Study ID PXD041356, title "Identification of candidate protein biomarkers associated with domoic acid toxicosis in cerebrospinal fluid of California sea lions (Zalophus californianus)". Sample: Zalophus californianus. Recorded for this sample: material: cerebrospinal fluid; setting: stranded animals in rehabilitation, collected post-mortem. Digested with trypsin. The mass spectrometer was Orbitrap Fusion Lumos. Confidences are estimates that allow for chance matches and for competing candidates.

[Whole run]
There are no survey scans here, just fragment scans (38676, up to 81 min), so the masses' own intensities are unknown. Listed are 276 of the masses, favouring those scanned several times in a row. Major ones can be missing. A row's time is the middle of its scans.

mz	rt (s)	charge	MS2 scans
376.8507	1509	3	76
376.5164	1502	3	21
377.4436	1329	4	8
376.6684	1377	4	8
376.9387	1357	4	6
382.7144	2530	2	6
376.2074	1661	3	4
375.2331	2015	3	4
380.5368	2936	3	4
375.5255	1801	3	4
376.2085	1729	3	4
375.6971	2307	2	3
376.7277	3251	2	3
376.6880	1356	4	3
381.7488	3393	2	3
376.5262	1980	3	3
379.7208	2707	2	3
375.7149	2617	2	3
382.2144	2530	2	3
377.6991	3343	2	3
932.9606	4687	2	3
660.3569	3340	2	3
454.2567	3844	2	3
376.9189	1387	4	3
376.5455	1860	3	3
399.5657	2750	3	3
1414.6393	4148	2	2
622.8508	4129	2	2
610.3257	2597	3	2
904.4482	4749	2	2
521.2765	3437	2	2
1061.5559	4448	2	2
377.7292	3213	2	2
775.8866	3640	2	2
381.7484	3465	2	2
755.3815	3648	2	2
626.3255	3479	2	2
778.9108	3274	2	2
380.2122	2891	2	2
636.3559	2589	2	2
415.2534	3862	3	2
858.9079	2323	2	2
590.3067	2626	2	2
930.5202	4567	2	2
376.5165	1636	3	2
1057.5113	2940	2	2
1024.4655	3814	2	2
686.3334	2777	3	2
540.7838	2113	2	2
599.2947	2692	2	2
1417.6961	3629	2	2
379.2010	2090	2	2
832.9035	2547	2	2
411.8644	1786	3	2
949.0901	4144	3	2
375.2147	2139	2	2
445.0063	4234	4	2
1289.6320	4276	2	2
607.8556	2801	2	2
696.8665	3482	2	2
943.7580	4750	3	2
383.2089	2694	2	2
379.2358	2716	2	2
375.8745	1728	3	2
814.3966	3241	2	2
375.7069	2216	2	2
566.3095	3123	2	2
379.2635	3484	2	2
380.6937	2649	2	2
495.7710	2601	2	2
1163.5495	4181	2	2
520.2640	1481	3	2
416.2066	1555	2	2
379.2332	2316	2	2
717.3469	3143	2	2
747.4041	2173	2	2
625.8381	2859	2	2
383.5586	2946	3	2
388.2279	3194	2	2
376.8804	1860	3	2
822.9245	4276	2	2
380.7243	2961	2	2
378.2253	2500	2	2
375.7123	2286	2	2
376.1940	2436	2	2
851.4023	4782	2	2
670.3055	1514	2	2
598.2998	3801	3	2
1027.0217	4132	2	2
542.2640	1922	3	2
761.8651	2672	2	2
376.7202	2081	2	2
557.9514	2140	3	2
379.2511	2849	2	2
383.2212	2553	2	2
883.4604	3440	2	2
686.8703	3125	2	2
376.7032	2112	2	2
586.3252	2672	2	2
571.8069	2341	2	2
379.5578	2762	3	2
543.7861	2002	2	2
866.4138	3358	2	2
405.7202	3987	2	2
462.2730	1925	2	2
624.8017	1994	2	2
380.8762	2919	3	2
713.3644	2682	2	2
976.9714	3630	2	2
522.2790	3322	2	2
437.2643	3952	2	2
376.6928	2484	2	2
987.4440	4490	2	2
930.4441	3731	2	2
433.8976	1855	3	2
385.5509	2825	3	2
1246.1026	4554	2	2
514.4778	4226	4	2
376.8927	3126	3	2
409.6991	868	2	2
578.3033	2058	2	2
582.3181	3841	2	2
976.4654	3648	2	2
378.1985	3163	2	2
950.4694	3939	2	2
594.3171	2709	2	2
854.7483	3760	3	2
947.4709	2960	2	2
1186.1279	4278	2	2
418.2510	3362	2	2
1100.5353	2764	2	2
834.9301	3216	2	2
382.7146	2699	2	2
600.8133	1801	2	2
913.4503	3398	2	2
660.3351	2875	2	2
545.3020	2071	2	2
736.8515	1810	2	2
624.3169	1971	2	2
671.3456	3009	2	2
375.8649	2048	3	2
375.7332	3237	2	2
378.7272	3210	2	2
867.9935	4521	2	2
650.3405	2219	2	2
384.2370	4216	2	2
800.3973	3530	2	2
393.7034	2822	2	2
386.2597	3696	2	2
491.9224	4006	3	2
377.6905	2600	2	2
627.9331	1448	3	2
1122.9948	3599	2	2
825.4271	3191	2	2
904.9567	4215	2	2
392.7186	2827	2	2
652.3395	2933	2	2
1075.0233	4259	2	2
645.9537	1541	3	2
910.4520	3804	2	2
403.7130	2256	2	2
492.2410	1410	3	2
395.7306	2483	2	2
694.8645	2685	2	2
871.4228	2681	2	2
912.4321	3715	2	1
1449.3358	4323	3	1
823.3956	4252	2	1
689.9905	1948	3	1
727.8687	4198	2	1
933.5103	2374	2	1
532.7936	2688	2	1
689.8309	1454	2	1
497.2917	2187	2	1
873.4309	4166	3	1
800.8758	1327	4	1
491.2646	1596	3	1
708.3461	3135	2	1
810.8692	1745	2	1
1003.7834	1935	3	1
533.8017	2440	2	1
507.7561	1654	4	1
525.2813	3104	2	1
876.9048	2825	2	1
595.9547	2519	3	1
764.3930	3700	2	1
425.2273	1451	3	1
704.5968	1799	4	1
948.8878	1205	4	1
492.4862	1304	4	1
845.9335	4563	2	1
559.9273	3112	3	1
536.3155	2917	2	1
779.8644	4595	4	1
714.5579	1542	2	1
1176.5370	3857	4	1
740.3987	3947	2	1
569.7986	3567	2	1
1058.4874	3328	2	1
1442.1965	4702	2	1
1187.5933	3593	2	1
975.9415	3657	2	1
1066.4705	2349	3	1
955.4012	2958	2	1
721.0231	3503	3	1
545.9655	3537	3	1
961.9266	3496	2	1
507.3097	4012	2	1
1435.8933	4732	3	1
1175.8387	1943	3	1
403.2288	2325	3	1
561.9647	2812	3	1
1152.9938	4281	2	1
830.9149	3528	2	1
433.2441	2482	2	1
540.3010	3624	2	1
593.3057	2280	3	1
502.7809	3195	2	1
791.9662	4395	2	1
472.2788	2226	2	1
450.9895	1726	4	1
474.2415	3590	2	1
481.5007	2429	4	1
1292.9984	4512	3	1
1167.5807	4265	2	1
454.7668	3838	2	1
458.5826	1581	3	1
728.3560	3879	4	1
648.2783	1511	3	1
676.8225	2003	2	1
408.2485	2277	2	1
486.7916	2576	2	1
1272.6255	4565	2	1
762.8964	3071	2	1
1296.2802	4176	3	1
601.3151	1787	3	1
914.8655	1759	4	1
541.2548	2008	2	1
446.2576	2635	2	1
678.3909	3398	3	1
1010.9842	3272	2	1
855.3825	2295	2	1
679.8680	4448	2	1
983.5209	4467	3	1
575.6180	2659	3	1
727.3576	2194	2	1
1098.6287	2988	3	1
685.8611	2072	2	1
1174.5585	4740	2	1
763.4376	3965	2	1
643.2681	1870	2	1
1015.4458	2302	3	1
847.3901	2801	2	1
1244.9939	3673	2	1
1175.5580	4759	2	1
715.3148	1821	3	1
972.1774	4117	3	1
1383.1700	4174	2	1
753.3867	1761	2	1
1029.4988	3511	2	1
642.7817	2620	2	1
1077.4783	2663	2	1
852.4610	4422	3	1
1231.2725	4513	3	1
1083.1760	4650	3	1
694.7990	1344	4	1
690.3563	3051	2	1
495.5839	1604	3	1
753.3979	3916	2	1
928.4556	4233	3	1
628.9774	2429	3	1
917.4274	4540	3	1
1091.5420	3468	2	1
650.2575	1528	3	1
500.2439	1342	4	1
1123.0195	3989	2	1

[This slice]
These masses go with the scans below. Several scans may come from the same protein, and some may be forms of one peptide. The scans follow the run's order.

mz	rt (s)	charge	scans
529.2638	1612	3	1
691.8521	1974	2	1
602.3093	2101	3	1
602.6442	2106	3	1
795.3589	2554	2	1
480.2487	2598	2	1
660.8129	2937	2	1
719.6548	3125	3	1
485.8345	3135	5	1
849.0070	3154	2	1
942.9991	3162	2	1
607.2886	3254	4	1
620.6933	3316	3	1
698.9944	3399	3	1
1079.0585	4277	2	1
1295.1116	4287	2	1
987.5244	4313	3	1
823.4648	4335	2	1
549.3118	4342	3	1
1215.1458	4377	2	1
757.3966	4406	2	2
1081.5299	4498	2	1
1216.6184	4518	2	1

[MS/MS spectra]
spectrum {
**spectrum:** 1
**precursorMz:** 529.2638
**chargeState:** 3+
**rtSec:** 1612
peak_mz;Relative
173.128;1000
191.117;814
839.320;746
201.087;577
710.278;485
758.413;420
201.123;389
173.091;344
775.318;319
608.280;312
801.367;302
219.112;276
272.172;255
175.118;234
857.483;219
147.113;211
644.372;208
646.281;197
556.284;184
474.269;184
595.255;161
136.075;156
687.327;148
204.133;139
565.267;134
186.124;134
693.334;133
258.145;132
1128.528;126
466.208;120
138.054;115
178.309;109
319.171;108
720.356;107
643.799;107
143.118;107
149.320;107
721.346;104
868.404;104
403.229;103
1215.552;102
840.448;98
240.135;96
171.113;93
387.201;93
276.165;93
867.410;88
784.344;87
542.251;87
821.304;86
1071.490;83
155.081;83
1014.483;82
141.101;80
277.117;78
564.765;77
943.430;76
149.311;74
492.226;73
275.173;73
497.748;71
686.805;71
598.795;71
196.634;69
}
Top hit: TVVASGGGGVNMGSHQK, probability 99%
Source protein: Gamma-adducin isoform X1 (ADD3, A0A6J2D163)
Explained peaks:
- a2, 173.13
- b2, 201.12
- y13^2, 608.28
- y7, 801.37
- y1, 147.11
- y5, 556.28
- y6, 687.33
- y15^2, 693.33
- y2-17, 258.15
- y12, 1128.53
- y14^2, 643.80
- y13, 1215.55
- y7-17, 784.34
- y11, 1071.49
- y10, 1014.48
- y12^2, 564.77
- y2, 275.17

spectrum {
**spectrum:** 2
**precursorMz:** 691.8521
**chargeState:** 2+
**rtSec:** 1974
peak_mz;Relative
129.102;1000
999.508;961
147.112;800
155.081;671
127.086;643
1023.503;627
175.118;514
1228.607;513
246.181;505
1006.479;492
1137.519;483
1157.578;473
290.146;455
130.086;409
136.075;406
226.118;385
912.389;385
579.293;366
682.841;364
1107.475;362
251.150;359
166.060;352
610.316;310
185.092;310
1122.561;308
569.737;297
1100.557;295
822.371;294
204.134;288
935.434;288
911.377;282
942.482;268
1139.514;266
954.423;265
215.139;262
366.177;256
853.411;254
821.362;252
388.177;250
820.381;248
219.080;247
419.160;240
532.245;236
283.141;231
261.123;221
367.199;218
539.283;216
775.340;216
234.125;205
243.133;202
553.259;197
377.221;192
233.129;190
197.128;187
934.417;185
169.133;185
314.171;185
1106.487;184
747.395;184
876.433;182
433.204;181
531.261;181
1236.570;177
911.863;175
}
Top hit: no confident match

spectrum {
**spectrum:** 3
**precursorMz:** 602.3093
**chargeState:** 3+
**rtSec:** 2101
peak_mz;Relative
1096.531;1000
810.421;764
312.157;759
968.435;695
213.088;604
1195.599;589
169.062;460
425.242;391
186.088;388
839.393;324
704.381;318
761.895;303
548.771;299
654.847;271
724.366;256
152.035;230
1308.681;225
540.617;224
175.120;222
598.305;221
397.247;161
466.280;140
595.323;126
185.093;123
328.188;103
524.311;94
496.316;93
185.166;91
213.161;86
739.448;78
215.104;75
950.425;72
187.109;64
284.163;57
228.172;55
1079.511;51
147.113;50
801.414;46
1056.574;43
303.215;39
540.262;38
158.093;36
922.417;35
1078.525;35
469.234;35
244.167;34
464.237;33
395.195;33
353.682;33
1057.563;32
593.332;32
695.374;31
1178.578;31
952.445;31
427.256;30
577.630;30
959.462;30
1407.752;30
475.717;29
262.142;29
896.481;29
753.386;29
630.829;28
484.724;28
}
Top hit: GQPDVLVKEDEEYKR, probability 99%
Source protein: Acetyl-CoA acetyltransferase, mitochondrial (ACAT1, A0A6J2BVS6)
Explained peaks:
- y8, 1096.53
- y13^2, 810.42
- PDV internal, 312.16
- y7, 968.44
- PD internal, 213.09
- y9, 1195.60
- b2-17, 169.06
- PDVL internal, 425.24
- b2, 186.09
- y6, 839.39
- y11^2, 704.38
- y12^2, 761.90
- y8^2, 548.77
- y10^2, 654.85
- y5, 724.37
- y10, 1308.68
- y13^3, 540.62
- y1, 175.12
- y9^2, 598.31
- y3, 466.28
- y4, 595.32
- PD-28 internal, 185.09
- DVL internal, 328.19
- PDVLV internal, 524.31
- VL-28 internal, 185.17
- VL internal, 213.16
- DV internal, 215.10
- y7-18, 950.43
- DV-28 internal, 187.11
- VK internal, 228.17
- y8-17, 1079.51
- y13-18^2, 801.41
- y2, 303.22
- y8-17^2, 540.26
- a2, 158.09
- y8-18, 1078.53
- y5-18^2, 353.68
- y11-18^2, 695.37
- y9-17, 1178.58
- DVLV internal, 427.26
- y11, 1407.75
- y7-18^2, 475.72
- y12-17^2, 753.39
- y7^2, 484.72

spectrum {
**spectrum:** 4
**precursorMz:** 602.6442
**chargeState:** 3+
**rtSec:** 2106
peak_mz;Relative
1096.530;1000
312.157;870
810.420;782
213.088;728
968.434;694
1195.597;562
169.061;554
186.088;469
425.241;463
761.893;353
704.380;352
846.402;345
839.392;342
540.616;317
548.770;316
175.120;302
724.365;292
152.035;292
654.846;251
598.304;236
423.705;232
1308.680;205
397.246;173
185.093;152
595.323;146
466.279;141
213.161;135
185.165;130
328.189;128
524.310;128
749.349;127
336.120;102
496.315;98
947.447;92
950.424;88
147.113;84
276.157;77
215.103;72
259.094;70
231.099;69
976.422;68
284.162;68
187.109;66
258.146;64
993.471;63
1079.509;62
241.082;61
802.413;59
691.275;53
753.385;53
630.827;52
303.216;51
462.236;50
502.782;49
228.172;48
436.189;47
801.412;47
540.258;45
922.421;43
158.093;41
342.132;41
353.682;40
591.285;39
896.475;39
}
Top hit: GQPDVLVKEDEEYKR with an M+1 precursor, probability 99%
Source protein: Acetyl-CoA acetyltransferase, mitochondrial (ACAT1, A0A6J2BVS6)
Explained peaks:
- y8, 1096.53
- PDV internal, 312.16
- y13^2, 810.42
- PD internal, 213.09
- y7, 968.43
- y9, 1195.60
- b2-17, 169.06
- b2, 186.09
- PDVL internal, 425.24
- y12^2, 761.89
- y11^2, 704.38
- y6, 839.39
- y13^3, 540.62
- y8^2, 548.77
- y1, 175.12
- y5, 724.37
- y10^2, 654.85
- y9^2, 598.30
- y10, 1308.68
- PD-28 internal, 185.09
- y4, 595.32
- y3, 466.28
- VL internal, 213.16
- VL-28 internal, 185.17
- DVL internal, 328.19
- PDVLV internal, 524.31
- y7-18, 950.42
- DV internal, 215.10
- EE internal, 259.09
- EE-28 internal, 231.10
- DV-28 internal, 187.11
- KE internal, 258.15
- y8-17, 1079.51
- EE-18 internal, 241.08
- y12-17^2, 753.39
- y2, 303.22
- VK internal, 228.17
- y13-18^2, 801.41
- y8-17^2, 540.26
- a2, 158.09
- y5-18^2, 353.68

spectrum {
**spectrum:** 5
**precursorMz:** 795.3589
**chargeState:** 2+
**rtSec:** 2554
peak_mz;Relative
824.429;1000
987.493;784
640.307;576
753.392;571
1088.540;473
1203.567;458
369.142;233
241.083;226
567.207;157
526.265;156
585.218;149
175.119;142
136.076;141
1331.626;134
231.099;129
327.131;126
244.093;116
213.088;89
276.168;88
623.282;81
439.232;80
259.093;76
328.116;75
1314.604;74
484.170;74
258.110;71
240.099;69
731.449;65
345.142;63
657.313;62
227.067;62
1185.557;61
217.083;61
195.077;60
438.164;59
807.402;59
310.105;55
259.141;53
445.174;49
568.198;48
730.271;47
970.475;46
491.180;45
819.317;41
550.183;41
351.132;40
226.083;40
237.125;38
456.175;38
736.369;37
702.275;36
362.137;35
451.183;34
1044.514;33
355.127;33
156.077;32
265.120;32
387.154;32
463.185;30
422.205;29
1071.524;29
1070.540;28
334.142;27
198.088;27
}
Top hit: EEQDTYAINSYTR, probability 99%
Source protein: Acetyl-CoA acetyltransferase, mitochondrial (ACAT1, A0A6J2BVS6)
Explained peaks:
- y7, 824.43
- y8, 987.49
- y5, 640.31
- y6, 753.39
- y9, 1088.54
- y10, 1203.57
- b3-18, 369.14
- b2-18, 241.08
- y4, 526.27
- b5-18, 585.22
- y1, 175.12
- Y immonium, 136.08
- y11, 1331.63
- a2, 231.10
- QDT-18 internal, 327.13
- QD internal, 244.09
- y2, 276.17
- y5-17, 623.28
- y3, 439.23
- b2, 259.09
- y11-17, 1314.60
- b4-18, 484.17
- EQ internal, 258.11
- EQ-18 internal, 240.10
- QDT internal, 345.14
- y11-18^2, 657.31
- y10-18, 1185.56
- DT internal, 217.08
- y7-17, 807.40
- y2-17, 259.14
- y8-17, 970.48
- b7-18, 819.32
- TY-28 internal, 237.13
- y6-17, 736.37
- DTYA internal, 451.18
- TY internal, 265.12
- b3, 387.15
- y3-17, 422.21
- y9-17, 1071.52
- y9-18, 1070.54

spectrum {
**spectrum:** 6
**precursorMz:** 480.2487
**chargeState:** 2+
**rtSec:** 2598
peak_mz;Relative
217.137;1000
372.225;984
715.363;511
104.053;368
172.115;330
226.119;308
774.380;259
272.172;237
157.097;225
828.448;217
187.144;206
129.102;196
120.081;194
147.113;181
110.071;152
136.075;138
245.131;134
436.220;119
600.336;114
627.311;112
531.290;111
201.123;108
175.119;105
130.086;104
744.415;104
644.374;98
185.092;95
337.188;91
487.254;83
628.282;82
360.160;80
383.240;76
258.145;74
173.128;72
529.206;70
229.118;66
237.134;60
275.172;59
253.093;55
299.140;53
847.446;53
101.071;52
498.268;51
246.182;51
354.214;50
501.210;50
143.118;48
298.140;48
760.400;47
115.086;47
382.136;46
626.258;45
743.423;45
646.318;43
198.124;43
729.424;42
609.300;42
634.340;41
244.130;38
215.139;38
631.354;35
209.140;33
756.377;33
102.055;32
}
Top hit: MLDLDPQK, probability 99%
Source protein: Acetyl-CoA acetyltransferase, mitochondrial (ACAT1, A0A6J2BVS6)
Explained peaks:
- a2, 217.14
- y3, 372.23
- y6, 715.36
- M immonium, 104.05
- PQ internal, 226.12
- y7, 828.45
- y1-18, 129.10
- y1, 147.11
- b2, 245.13
- y5, 600.34
- LD-28 internal, 201.12
- y1-17, 130.09
- y4, 487.25
- b3, 360.16
- y2-17, 258.15
- LD internal, 229.12
- y2, 275.17
- Q immonium, 101.07
- y3-18, 354.21
- PQ-28 internal, 198.12
- y4^2, 244.13

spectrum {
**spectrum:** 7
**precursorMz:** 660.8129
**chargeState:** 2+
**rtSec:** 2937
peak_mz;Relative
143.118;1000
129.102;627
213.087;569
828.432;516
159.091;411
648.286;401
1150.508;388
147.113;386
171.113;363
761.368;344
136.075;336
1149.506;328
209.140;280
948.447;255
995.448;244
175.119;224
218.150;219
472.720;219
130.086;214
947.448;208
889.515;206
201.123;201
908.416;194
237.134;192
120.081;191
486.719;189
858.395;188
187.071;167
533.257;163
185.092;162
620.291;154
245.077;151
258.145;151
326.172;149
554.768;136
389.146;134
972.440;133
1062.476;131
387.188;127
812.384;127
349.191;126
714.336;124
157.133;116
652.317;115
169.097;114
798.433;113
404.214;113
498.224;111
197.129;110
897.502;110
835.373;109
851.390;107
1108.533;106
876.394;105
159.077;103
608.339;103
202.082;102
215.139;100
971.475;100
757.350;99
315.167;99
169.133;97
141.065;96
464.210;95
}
Top hit: PDLSGHNNHMAK, probability 99%
Source protein: Creatine kinase B-type (CKB, A0A6J2B855)
Explained peaks:
- y1-18, 129.10
- b2, 213.09
- y1, 147.11
- y9, 995.45
- y2, 218.15
- y1-17, 130.09
- y2-17, 201.12
- y8, 908.42
- b9^2, 486.72
- a2, 185.09
- LSG internal, 258.15
- b3, 326.17
- y10^2, 554.77
- y3, 349.19
- y6, 714.34
- y9^2, 498.22
- b8, 835.37
- y7, 851.39
- y10, 1108.53

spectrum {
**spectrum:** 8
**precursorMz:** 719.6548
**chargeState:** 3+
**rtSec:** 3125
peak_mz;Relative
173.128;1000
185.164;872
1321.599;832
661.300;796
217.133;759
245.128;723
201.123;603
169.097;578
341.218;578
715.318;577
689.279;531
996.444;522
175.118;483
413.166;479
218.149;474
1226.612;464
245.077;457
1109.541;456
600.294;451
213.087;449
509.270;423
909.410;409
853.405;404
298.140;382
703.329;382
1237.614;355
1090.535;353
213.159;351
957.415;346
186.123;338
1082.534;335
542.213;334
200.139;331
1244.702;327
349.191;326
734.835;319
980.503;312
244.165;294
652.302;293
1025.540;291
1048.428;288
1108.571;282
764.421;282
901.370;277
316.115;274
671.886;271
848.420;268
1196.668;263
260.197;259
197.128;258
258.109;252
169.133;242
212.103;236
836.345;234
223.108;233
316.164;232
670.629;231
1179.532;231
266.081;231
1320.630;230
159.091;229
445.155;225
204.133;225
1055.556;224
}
Top hit: FPAEDEFPDLSGHN[Deamidated]NHMAK, probability 85% / FPAEDEFPDLSGHNN[Deamidated]HMAK, probability 15%
The peaks do not settle the modification site.
Source protein: Creatine kinase B-type (CKB, A0A6J2B855)
Explained peaks under the best match:
- y12, 1321.60
- y12^2, 661.30
- a2, 217.13
- b2, 245.13
- y2-17, 201.12
- y6, 715.32
- b6, 689.28
- y9, 996.44
- PAED internal, 413.17
- y2, 218.15
- y5, 600.29
- y8, 909.41
- PAE internal, 298.14
- PAEDE internal, 542.21
- y2-18, 200.14
- y3, 349.19
- y13^2, 734.84
- y12-18^2, 652.30
- b9, 1048.43
- AED internal, 316.12
- b7, 836.35
- b3, 316.16
- y18^3, 670.63
- AEDE internal, 445.16

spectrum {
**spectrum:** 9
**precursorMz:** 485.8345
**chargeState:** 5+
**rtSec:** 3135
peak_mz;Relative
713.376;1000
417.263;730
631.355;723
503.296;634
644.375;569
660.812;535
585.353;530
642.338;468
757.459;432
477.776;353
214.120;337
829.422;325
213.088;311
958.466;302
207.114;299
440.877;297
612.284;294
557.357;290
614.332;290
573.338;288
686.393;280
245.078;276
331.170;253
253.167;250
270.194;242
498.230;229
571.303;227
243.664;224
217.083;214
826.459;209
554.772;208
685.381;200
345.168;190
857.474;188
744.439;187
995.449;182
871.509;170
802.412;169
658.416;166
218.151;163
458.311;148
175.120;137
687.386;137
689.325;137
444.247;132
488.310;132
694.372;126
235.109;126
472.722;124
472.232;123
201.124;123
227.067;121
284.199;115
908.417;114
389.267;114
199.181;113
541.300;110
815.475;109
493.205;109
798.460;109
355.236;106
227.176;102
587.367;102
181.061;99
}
Compared with scan 7, the neutral mass is about 1104.52 Da heavier. Shared peaks include scan 7's y2, y8, y9, y9^2 and y10^2.
Top hit: LRFPAEDEFPDLSGHNNHMAK, probability 99%
Source protein: Creatine kinase B-type (CKB, A0A6J2B855)
Explained peaks:
- b3, 417.26
- y12^2, 660.81
- b5, 585.35
- b7, 829.42
- b8, 958.47
- y12^3, 440.88
- y11^2, 612.28
- a5, 557.36
- b2-17, 253.17
- b2, 270.19
- y9^2, 498.23
- y10^2, 554.77
- y9, 995.45
- y2, 218.15
- y2-17, 201.12
- y8, 908.42
- a3, 389.27

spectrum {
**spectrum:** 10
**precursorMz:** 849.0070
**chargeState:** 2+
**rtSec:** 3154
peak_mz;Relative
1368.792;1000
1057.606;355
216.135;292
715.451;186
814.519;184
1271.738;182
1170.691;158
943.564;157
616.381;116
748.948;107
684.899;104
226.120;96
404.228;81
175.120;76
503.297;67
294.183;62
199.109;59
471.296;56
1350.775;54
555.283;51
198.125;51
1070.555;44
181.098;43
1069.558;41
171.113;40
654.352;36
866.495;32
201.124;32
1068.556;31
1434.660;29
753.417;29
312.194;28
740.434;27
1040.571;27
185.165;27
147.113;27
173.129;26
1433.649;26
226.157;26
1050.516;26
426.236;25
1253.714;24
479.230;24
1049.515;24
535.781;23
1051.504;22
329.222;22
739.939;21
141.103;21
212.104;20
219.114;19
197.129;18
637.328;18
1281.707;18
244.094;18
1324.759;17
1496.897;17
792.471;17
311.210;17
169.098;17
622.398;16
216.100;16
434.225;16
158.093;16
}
Top hit: ISKPTLNEVVIVSAAR, probability 99%
Source protein: Acetyl-CoA acetyltransferase, mitochondrial (ACAT1, A0A6J2BVS6)
Explained peaks:
- y13, 1368.79
- y10, 1057.61
- SK internal, 216.14
- y7, 715.45
- y8, 814.52
- y12, 1271.74
- y11, 1170.69
- y9, 943.56
- y6, 616.38
- y14^2, 748.95
- y13^2, 684.90
- y4, 404.23
- y1, 175.12
- y5, 503.30
- PT internal, 199.11
- y13-18, 1350.78
- PTLNE internal, 555.28
- SK-18 internal, 198.13
- PT-18 internal, 181.10
- PT-28 internal, 171.11
- PTLNEV internal, 654.35
- b2, 201.12
- b3-17, 312.19
- y14-17^2, 740.43
- y10-17, 1040.57
- a2, 173.13
- KP internal, 226.16
- PTLN internal, 426.24
- b3, 329.22
- y14-18^2, 739.94
- NE internal, 244.09
- y14, 1496.90
- y15^2, 792.47
- b3-18, 311.21
- b6-18, 622.40
- NE-28 internal, 216.10
- y1-17, 158.09

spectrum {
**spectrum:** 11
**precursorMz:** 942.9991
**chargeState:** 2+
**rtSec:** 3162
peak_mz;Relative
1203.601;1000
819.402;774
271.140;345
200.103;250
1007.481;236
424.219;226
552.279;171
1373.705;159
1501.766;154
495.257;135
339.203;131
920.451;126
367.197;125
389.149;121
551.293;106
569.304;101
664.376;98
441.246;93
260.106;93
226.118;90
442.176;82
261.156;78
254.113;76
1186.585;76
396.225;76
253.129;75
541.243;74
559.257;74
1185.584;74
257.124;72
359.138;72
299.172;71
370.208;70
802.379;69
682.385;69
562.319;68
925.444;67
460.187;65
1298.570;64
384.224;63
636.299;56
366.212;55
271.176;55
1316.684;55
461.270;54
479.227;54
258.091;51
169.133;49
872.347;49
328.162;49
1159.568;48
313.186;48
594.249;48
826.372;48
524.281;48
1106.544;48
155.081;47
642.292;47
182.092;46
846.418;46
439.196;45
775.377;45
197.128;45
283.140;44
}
Top hit: QAALGAGLPVSTPC[Carbamidomethyl]TTVNK, probability 99%
Source protein: Acetyl-CoA acetyltransferase, mitochondrial (ACAT1, A0A6J2BVS6)
Explained peaks:
- y11, 1203.60
- y7, 819.40
- b3, 271.14
- b2, 200.10
- y9, 1007.48
- b5-17, 424.22
- b7-17, 552.28
- y13, 1373.71
- y15, 1501.77
- b6-17, 495.26
- AGLP internal, 339.20
- y8, 920.45
- b4-17, 367.20
- b7-18, 551.29
- b7, 569.30
- b8-18, 664.38
- b5, 441.25
- y2, 261.16
- b3-17, 254.11
- y11-17, 1186.59
- b3-18, 253.13
- PC[Carbamidomethyl]TTV internal, 559.26
- y11-18, 1185.58
- TPC[Carbamidomethyl] internal, 359.14
- LGAG internal, 299.17
- y7-17, 802.38
- b8, 682.39
- y5, 562.32
- TPC[Carbamidomethyl]T internal, 460.19
- b4, 384.22
- b4-18, 366.21
- y12, 1316.68
- y4, 461.27
- PC[Carbamidomethyl] internal, 258.09
- PV-28 internal, 169.13
- AALG internal, 313.19
- y10, 1106.54
- PVSTPC[Carbamidomethyl] internal, 642.29
- b2-18, 182.09
- PV internal, 197.13

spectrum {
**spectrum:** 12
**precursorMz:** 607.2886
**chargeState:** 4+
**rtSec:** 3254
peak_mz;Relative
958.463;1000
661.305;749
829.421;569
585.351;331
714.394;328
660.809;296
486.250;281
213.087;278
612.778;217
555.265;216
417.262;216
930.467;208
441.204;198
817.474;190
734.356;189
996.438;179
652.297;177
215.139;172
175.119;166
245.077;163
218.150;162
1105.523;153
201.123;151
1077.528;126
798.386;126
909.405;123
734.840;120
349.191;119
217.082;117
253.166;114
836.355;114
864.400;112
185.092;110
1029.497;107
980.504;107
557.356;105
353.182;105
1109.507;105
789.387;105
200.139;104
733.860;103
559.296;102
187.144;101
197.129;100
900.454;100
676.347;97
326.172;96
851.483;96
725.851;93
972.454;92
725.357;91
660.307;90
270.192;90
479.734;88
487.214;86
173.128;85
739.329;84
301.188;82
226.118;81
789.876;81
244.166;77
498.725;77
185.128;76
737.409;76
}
Against scan 9, the neutral mass is about 0.99 Da heavier. Recurring here: that scan's b2, b3, b5, b7, b8 and y2. Moved by the same mass, divided by the ion's charge: that scan's y8 to 909.41, y9 to 996.44, y9^2 to 498.73, y10^2 to 555.27, y11^2 to 612.78.
Top hit: LRFPAEDEFPDLSGHNN[Deamidated]HMAK, probability 60% / LRFPAEDEFPDLSGHN[Deamidated]NHMAK, probability 35%
The peaks do not settle the modification site.
Source protein: Creatine kinase B-type (CKB, A0A6J2B855)
Explained peaks under the best match:
- b8, 958.46
- y12^2, 661.31
- b7, 829.42
- b5, 585.35
- b6, 714.39
- y4, 486.25
- PD internal, 213.09
- y11^2, 612.78
- y10^2, 555.27
- b3, 417.26
- a8, 930.47
- y12^3, 441.20
- y9, 996.44
- y12-18^2, 652.30
- ED internal, 245.08
- y2, 218.15
- b9, 1105.52
- y2-17, 201.12
- y8, 909.41
- y13^2, 734.84
- y3, 349.19
- ED-28 internal, 217.08
- b2-17, 253.17
- PD-28 internal, 185.09
- a5, 557.36
- y10, 1109.51
- y2-18, 200.14
- PDL internal, 326.17
- b2, 270.19
- b8^2, 479.73
- y9^2, 498.73

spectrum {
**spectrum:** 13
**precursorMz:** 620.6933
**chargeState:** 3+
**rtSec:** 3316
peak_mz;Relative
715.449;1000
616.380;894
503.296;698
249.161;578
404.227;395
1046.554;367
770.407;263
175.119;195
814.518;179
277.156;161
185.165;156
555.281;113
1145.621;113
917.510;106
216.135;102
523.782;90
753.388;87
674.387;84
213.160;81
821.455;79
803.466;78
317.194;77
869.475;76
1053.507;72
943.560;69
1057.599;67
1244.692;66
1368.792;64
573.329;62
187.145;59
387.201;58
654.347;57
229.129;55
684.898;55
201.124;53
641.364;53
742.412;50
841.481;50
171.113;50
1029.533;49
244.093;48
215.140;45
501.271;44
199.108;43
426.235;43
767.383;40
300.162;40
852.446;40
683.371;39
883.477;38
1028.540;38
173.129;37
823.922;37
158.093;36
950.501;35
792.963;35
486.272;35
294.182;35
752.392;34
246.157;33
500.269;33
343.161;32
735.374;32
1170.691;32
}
Against scan 10, this peptide measures about 163.06 Da heavier. The peaks in common include that scan's y6, y7, y8, y9, y10, y11, y13 and y13^2.
Top hit: YISKPTLNEVVIVSAAR, probability 99%
Source protein: Acetyl-CoA acetyltransferase, mitochondrial (ACAT1, A0A6J2BVS6)
Explained peaks:
- y7, 715.45
- y6, 616.38
- y5, 503.30
- a2, 249.16
- y4, 404.23
- b9, 1046.55
- y1, 175.12
- y8, 814.52
- b2, 277.16
- VI-28 internal, 185.17
- PTLNE internal, 555.28
- b10, 1145.62
- b8, 917.51
- SK internal, 216.14
- b9^2, 523.78
- VI internal, 213.16
- b7, 803.47
- y3, 317.19
- y9, 943.56
- y10, 1057.60
- b11, 1244.69
- y13, 1368.79
- TL-28 internal, 187.15
- y4-17, 387.20
- PTLNEV internal, 654.35
- y2-17, 229.13
- y13^2, 684.90
- IS internal, 201.12
- PT-28 internal, 171.11
- b9-17, 1029.53
- NE internal, 244.09
- TL internal, 215.14
- PT internal, 199.11
- PTLN internal, 426.24
- b9-18, 1028.54
- IS-28 internal, 173.13
- y1-17, 158.09
- y5-17, 486.27
- y2, 246.16
- NEV internal, 343.16
- y11, 1170.69

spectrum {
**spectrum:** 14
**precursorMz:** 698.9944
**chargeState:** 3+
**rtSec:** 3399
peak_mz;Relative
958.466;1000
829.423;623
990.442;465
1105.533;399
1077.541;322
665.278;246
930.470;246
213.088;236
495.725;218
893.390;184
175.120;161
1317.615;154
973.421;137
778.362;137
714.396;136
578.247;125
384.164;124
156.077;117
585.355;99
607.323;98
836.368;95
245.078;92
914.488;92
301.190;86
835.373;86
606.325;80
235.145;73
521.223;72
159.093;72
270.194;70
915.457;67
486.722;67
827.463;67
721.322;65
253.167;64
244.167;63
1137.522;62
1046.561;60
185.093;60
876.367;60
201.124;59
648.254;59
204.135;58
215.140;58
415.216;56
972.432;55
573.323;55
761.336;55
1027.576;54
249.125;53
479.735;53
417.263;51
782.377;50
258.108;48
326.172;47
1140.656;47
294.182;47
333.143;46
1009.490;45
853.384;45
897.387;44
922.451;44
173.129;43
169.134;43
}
Relative to scan 9, this peptide measures about 330.17 Da lighter. The peaks in common include that scan's b2, b3, b5, b7 and b8. Moved by the same mass, divided by the ion's charge: scan 9's y8 to 578.25 (y5 here), y9 to 665.28 (y6 here), y9^2 to 333.14 (y6^2 here), y12^2 to 495.73 (y9^2 here).
Top hit: LRFPAEDEFPDLSGHNNH, probability 99%
Source protein: Creatine kinase B-type (CKB, A0A6J2B855)
Explained peaks:
- b8, 958.47
- b7, 829.42
- y9, 990.44
- b9, 1105.53
- a9, 1077.54
- y6, 665.28
- a8, 930.47
- PD internal, 213.09
- y9^2, 495.73
- y8, 893.39
- b11, 1317.62
- y9-17, 973.42
- y7, 778.36
- b6, 714.40
- y5, 578.25
- y3, 384.16
- y1, 156.08
- b5, 585.36
- ED internal, 245.08
- y4, 521.22
- b2, 270.19
- y9-18^2, 486.72
- b2-17, 253.17
- y10, 1137.52
- PD-28 internal, 185.09
- y8-17, 876.37
- LS internal, 201.12
- y6-17, 648.25
- b7^2, 415.22
- y9-18, 972.43
- y7-17, 761.34
- b8^2, 479.74
- b3, 417.26
- PDL internal, 326.17
- y6^2, 333.14
- LS-28 internal, 173.13

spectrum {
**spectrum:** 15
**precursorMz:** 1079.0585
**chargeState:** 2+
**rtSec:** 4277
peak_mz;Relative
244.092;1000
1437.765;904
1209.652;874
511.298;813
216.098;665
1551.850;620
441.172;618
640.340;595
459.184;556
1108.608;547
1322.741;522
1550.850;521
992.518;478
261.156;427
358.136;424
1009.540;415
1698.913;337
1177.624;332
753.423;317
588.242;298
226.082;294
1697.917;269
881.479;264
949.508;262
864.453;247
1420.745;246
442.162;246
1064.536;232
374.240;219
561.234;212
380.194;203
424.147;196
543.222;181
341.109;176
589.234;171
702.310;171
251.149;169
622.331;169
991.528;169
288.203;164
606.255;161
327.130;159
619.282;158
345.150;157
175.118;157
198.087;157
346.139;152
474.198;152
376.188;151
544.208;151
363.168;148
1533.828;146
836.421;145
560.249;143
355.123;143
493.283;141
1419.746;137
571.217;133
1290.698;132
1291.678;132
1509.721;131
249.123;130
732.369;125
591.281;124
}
Top hit: no peptide assigned
Several fragments fit a peptide of similar m/z: NENTFLDLTVQQIEHLNK [z=2] - b2 244.09, y2 261.16, b3 358.14, y3 374.24, b4 459.18, y4 511.30, b5 606.26, y5 640.34, y6 753.42, y7 881.48, y8 1009.54, y9 1108.61, y10 1209.65, y11 1322.74, y12 1437.77, y13 1550.85, y14 1697.92

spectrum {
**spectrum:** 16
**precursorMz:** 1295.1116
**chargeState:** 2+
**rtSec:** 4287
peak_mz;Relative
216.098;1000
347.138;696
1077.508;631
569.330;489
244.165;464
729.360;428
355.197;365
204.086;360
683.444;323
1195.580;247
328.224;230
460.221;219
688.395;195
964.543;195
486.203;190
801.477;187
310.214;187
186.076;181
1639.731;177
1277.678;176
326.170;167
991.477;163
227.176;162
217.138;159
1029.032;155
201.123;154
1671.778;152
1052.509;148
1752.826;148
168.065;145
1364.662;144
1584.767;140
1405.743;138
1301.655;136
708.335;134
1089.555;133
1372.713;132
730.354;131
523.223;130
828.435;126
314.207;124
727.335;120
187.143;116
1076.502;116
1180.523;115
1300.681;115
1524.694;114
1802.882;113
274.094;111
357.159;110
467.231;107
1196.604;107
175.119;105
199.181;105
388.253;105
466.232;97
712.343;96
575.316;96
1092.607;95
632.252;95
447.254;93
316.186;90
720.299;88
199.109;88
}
Top hit: SQMIYDVIDNSQGFYVC[Carbamidomethyl]PVEPK, probability 99%
Source protein: Phosphoserine aminotransferase (LOC113934656, A0A6J2F292)
Explained peaks:
- b2, 216.10
- b3, 347.14
- y5, 569.33
- y2, 244.17
- y6, 729.36
- y3-18, 355.20
- y10, 1195.58
- b4, 460.22
- C[Carbamidomethyl]PVE internal, 486.20
- y14, 1639.73
- PVE internal, 326.17
- y15, 1752.83
- MIYD internal, 523.22
- y7, 828.44
- VC[Carbamidomethyl]P internal, 357.16
- GFYV internal, 467.23
- b6-18, 720.30
Probably co-isolated: IITITGTQDQIQNAQYLLQNSVK [z=2] - b2 227.18, b3 328.22, y4 447.25, y5 575.32, y6 688.40, y7 801.48, y8 964.54, y9 1092.61, y11 1277.68, y12 1405.74

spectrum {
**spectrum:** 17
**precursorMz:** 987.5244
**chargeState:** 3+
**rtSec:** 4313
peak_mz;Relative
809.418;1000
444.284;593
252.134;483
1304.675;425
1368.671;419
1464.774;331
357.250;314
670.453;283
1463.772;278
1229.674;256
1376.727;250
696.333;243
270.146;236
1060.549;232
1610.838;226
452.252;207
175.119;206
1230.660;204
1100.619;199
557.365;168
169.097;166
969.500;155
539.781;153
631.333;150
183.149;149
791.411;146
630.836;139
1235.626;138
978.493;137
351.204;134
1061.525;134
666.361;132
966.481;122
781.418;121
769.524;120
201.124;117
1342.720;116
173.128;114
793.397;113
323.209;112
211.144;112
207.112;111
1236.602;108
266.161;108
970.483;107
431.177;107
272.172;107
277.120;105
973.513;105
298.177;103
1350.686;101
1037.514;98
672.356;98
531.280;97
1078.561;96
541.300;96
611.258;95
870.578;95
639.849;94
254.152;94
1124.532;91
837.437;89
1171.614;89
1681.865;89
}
Top hit: HKSDVEIPATVTAFSFEDDTVLLSPLK with an M+1 precursor, probability 99%
Source protein: Gamma-adducin isoform X1 (ADD3, A0A6J2D163)
Explained peaks:
- b7, 809.42
- y4, 444.28
- PAT-18 internal, 252.13
- y13 M+1, 1464.77
- y3, 357.25
- y6, 670.45
- y13, 1463.77
- y11, 1229.67
- y12, 1376.73
- b6, 696.33
- PAT internal, 270.15
- b10-18, 1060.55
- y14, 1610.84
- y10, 1100.62
- y5, 557.37
- PA internal, 169.10
- b10^2, 539.78
- b12-17^2, 631.33
- IP-28 internal, 183.15
- b7-18, 791.41
- b12-18^2, 630.84
- b10-17, 1061.53
- b13-18^2, 666.36
- y7, 769.52
- TV internal, 201.12
- TV-28 internal, 173.13
- IP internal, 211.14
- b2, 266.16
- SDVE internal, 431.18
- FE internal, 277.12
- LSP internal, 298.18
- b25^2, 1350.69
- b10, 1078.56
- PATVTA internal, 541.30
- y8, 870.58
- b12^2, 639.85
- y15, 1681.87

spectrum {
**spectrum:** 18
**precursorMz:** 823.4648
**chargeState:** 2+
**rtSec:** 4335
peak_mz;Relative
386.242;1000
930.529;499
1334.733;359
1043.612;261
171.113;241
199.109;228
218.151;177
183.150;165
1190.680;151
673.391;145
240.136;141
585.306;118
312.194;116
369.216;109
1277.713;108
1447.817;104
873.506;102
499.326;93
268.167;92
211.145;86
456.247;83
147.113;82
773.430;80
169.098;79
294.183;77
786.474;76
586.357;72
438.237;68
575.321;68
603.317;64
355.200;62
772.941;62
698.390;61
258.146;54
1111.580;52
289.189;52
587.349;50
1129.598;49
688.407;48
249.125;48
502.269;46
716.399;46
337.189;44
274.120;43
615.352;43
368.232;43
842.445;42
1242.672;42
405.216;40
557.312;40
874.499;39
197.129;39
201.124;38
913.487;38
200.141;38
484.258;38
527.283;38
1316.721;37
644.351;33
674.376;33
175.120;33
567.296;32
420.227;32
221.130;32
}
Top hit: TPIGSFLGSLSSLPAAK, probability 99%
Source protein: Acetyl-CoA acetyltransferase, mitochondrial (ACAT1, A0A6J2BVS6)
Explained peaks:
- y4, 386.24
- y10, 930.53
- y14, 1334.73
- y11, 1043.61
- a2, 171.11
- b2, 199.11
- y2, 218.15
- PI-28 internal, 183.15
- y12, 1190.68
- y7, 673.39
- PAA internal, 240.14
- b6-18, 585.31
- b3, 312.19
- b4, 369.22
- y13, 1277.71
- y15, 1447.82
- y9, 873.51
- y5, 499.33
- PIG internal, 268.17
- PI internal, 211.15
- b5, 456.25
- y1, 147.11
- b8, 773.43
- PA internal, 169.10
- b3-18, 294.18
- y8, 786.47
- y6, 586.36
- b5-18, 438.24
- a6, 575.32
- b6, 603.32
- PIGS internal, 355.20
- y16^2, 772.94
- b7-18, 698.39
- IGS internal, 258.15
- y3, 289.19
- b12-18, 1129.60
- a7, 688.41
- PIGSF internal, 502.27
- b7, 716.40
- PIGSFL internal, 615.35
- y4-18, 368.23
- b9-18, 842.45
- b13-18, 1242.67
- IGSF internal, 405.22
- y2-17, 201.12
- y2-18, 200.14
- y14-18, 1316.72

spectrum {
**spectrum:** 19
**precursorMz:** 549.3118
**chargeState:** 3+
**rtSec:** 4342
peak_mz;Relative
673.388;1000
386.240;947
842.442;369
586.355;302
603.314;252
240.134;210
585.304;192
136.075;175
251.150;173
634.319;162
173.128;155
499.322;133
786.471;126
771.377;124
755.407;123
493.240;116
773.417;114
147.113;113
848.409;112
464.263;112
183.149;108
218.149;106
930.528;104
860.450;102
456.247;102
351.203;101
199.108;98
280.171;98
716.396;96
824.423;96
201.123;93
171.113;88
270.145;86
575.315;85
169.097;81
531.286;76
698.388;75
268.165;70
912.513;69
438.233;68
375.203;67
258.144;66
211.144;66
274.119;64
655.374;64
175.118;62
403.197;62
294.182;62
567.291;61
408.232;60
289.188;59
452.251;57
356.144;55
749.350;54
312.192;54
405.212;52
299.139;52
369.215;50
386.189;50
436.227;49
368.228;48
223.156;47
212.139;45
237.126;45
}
The same neutral mass as scan 18, in a different charge state and at about the same time. Shared peaks include scan 18's y2, y3, y4, y5, y6, y7, y8 and y10.
Top hit: TPIGSFLGSLSSLPAAK, probability 99%
Source protein: Acetyl-CoA acetyltransferase, mitochondrial (ACAT1, A0A6J2BVS6)
Explained peaks:
- y7, 673.39
- y4, 386.24
- b9-18, 842.44
- y6, 586.36
- b6, 603.31
- PAA internal, 240.13
- b6-18, 585.30
- y5, 499.32
- y8, 786.47
- b8-18, 755.41
- b8, 773.42
- y1, 147.11
- PI-28 internal, 183.15
- y2, 218.15
- y10, 930.53
- b9, 860.45
- b5, 456.25
- b4-18, 351.20
- b2, 199.11
- b7, 716.40
- y2-17, 201.12
- a2, 171.11
- a6, 575.32
- PA internal, 169.10
- b7-18, 698.39
- PIG internal, 268.17
- y10-18, 912.51
- b5-18, 438.23
- IGS internal, 258.14
- PI internal, 211.14
- y7-18, 655.37
- b3-18, 294.18
- y3, 289.19
- b3, 312.19
- IGSF internal, 405.21
- b4, 369.22
- y4-18, 368.23

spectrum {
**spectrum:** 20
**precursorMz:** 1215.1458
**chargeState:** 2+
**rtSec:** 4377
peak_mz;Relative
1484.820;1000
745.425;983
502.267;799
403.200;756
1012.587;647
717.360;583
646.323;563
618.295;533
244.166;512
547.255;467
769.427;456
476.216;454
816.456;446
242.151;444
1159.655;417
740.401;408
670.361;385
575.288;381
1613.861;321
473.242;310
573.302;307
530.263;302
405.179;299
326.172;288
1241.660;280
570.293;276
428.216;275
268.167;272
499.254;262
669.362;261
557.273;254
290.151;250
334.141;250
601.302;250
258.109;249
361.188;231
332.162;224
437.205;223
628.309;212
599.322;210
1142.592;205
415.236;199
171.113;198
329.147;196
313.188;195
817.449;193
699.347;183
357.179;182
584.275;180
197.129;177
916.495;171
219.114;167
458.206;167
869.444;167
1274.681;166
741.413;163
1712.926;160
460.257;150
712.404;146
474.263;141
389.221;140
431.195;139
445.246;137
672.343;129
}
Top hit: VAAFADAAVEPIDFPVAPAYAVPK, probability 99%
Source protein: Acetyl-CoA acetyltransferase, mitochondrial (ACAT1, A0A6J2BVS6)
Explained peaks:
- y14, 1484.82
- y7, 745.43
- PAYAV internal, 502.27
- APAY internal, 403.20
- y10, 1012.59
- b8, 717.36
- b7, 646.32
- y2, 244.17
- b3, 242.15
- y11, 1159.66
- b6, 575.29
- y15, 1613.86
- PIDF internal, 473.24
- AFAD internal, 405.18
- VEP internal, 326.17
- PIDFP internal, 570.29
- PVA internal, 268.17
- PIDFPV internal, 669.36
- b6-18, 557.27
- AAF internal, 290.15
- FAD internal, 334.14
- ADA internal, 258.11
- AAFA internal, 361.19
- PAY internal, 332.16
- b7-18, 628.31
- PVAPAY internal, 599.32
- FPVA internal, 415.24
- b2, 171.11
- ADAA internal, 329.15
- b8-18, 699.35
- DAAV internal, 357.18
- y12, 1274.68
- y16, 1712.93
- b5, 460.26
- b4, 389.22

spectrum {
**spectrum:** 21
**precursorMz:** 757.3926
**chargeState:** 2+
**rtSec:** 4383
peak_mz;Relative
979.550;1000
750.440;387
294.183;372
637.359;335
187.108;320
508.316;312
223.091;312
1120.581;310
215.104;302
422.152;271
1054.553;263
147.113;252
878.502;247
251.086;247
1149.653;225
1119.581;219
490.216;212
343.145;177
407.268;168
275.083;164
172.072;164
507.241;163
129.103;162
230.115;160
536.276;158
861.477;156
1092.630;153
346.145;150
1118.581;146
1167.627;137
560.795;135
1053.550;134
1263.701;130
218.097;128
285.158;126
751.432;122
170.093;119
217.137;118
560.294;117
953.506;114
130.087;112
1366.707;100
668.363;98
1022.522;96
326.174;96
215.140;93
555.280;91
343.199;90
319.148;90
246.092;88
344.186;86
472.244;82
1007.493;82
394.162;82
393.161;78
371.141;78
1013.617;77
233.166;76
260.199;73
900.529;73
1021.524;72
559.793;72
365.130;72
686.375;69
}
Top hit: FCNGLTQIETLFK, probability 99%
Source protein: Creatine kinase B-type (CKB, A0A6J2B855)
Explained peaks:
- y8, 979.55
- y6, 750.44
- y2, 294.18
- y5, 637.36
- y4, 508.32
- a2, 223.09
- b4, 422.15
- y1, 147.11
- y7, 878.50
- b2, 251.09
- y10, 1149.65
- y3, 407.27
- CNG internal, 275.08
- NG internal, 172.07
- y1-18, 129.10
- TQ internal, 230.12
- y7-17, 861.48
- y9, 1092.63
- y11, 1263.70
- NGL internal, 285.16
- y1-17, 130.09
- y12, 1366.71
- IET-18 internal, 326.17
- LT internal, 215.14
- LTQ internal, 343.20
- IET internal, 344.19
- TQIE internal, 472.24
- b3, 365.13

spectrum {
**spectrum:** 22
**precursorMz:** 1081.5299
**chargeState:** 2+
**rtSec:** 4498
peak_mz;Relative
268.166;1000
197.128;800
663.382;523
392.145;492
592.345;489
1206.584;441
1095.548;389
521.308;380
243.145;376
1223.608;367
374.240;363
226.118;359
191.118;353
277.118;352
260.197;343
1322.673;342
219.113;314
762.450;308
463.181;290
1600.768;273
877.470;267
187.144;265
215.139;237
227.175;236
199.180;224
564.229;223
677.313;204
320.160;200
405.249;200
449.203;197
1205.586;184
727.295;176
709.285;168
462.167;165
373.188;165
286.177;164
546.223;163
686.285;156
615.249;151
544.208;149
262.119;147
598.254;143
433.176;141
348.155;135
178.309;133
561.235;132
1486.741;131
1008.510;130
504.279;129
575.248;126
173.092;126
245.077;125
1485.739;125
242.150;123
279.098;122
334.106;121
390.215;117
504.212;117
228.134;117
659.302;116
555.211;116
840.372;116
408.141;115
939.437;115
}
Top hit: ITAFEDYVQSMDVAAFNKI, probability 99%
Source protein: Elongation factor 1-beta (EEF1B2, A0A6J2CTS1)
Explained peaks:
- b3-18, 268.17
- b2-18, 197.13
- y6, 663.38
- FED internal, 392.15
- y5, 592.35
- y11-17, 1206.58
- y10, 1095.55
- y4, 521.31
- NK internal, 243.15
- y11, 1223.61
- y3, 374.24
- AF-28 internal, 191.12
- FE internal, 277.12
- y2, 260.20
- y12, 1322.67
- AF internal, 219.11
- y7, 762.45
- AFED internal, 463.18
- y14, 1600.77
- y8, 877.47
- a2, 187.14
- b2, 215.14
- b6, 677.31
- TAF internal, 320.16
- TAFE internal, 449.20
- QSMD internal, 462.17
- b3, 286.18
- FN internal, 262.12
- SMDV internal, 433.18
- AFE internal, 348.16
- y13 M+1, 1486.74
- y9, 1008.51
- y4-17, 504.28
- TA internal, 173.09
- ED internal, 245.08
- y13, 1485.74
- VAA internal, 242.15
- DY internal, 279.10
- SMD internal, 334.11
- FNK internal, 390.22
- VQ internal, 228.13
- b6-18, 659.30
- FEDY internal, 555.21
- b7, 840.37
- EDY internal, 408.14
- b8, 939.44

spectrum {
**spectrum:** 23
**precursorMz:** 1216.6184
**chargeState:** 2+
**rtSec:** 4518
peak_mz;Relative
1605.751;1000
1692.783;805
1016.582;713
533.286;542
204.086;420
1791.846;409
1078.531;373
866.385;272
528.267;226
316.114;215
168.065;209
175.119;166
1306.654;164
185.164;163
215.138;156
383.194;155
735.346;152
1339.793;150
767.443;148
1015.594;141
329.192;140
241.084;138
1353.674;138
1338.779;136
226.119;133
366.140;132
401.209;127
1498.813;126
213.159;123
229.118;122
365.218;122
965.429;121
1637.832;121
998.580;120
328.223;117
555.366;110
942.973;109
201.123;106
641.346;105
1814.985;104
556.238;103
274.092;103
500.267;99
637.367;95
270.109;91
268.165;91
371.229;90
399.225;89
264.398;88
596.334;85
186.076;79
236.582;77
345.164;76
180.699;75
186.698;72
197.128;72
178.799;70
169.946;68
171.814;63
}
Top hit: LVEEGIVSPSDLDLVMSDGLGMR, probability 90%
Source protein: L-gulonate 3-dehydrogenase (CRYL1, A0A6J2CQB5)
Explained peaks:
- y15, 1605.75
- y16, 1692.78
- y5, 533.29
- y17, 1791.85
- y10, 1078.53
- y8, 866.39
- b5, 528.27
- EEG internal, 316.11
- y1, 175.12
- y12, 1306.65
- a2, 185.16
- y7, 735.35
- b2, 213.16
- VE internal, 229.12
- VE-28 internal, 201.12
- b6, 641.35
- a5, 500.27
- EGIV internal, 399.23

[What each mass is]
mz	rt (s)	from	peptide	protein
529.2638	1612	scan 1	TVVASGGGGVNMGSHQK	ADD3
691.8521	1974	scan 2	unknown	-
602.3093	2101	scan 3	GQPDVLVKEDEEYKR	ACAT1
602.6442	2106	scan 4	GQPDVLVKEDEEYKR with an M+1 precursor	ACAT1
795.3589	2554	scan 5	EEQDTYAINSYTR	ACAT1
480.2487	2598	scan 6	MLDLDPQK	ACAT1
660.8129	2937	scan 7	PDLSGHNNHMAK	CKB
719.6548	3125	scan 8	FPAEDEFPDLSGHN[Deamidated]NHMAK (site uncertain)	CKB
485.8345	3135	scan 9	LRFPAEDEFPDLSGHNNHMAK	CKB
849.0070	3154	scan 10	ISKPTLNEVVIVSAAR	ACAT1
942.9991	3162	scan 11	QAALGAGLPVSTPC[Carbamidomethyl]TTVNK	ACAT1
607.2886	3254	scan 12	LRFPAEDEFPDLSGHNN[Deamidated]HMAK (site uncertain)	CKB
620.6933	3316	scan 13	YISKPTLNEVVIVSAAR	ACAT1
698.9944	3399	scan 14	LRFPAEDEFPDLSGHNNH	CKB
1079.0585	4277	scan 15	unknown	-
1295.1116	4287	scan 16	SQMIYDVIDNSQGFYVC[Carbamidomethyl]PVEPK	Phosphoserine aminotransferase (A0A6J2F292)
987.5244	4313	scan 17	HKSDVEIPATVTAFSFEDDTVLLSPLK with an M+1 precursor	ADD3
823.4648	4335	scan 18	TPIGSFLGSLSSLPAAK	ACAT1
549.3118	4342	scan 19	TPIGSFLGSLSSLPAAK	ACAT1
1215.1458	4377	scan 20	VAAFADAAVEPIDFPVAPAYAVPK	ACAT1
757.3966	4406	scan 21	FCNGLTQIETLFK	CKB
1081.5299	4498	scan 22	ITAFEDYVQSMDVAAFNKI	EEF1B2
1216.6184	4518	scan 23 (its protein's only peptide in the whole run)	LVEEGIVSPSDLDLVMSDGLGMR	CRYL1 (rests on one peptide)

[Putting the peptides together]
- Scans 1 and 17: 2 peptides of Gamma-adducin isoform X1 (ADD3, A0A6J2D163). These scans cover residues 347-363 and 400-426 of its 706 residues.
- Scans 3, 4, 5, 6, 10, 11, 13, 18, 19 and 20: 8 peptides of Acetyl-CoA acetyltransferase, mitochondrial (ACAT1, A0A6J2BVS6). These scans cover residues 33-66, 106-124, 209-221, 244-258, 312-335 and 366-373 of its 427 residues.
- Scans 7, 8, 9, 12, 14 and 21: 5 peptides of Creatine kinase B-type (CKB, A0A6J2B855). These scans cover residues 12-32 and 253-265 of its 381 residues.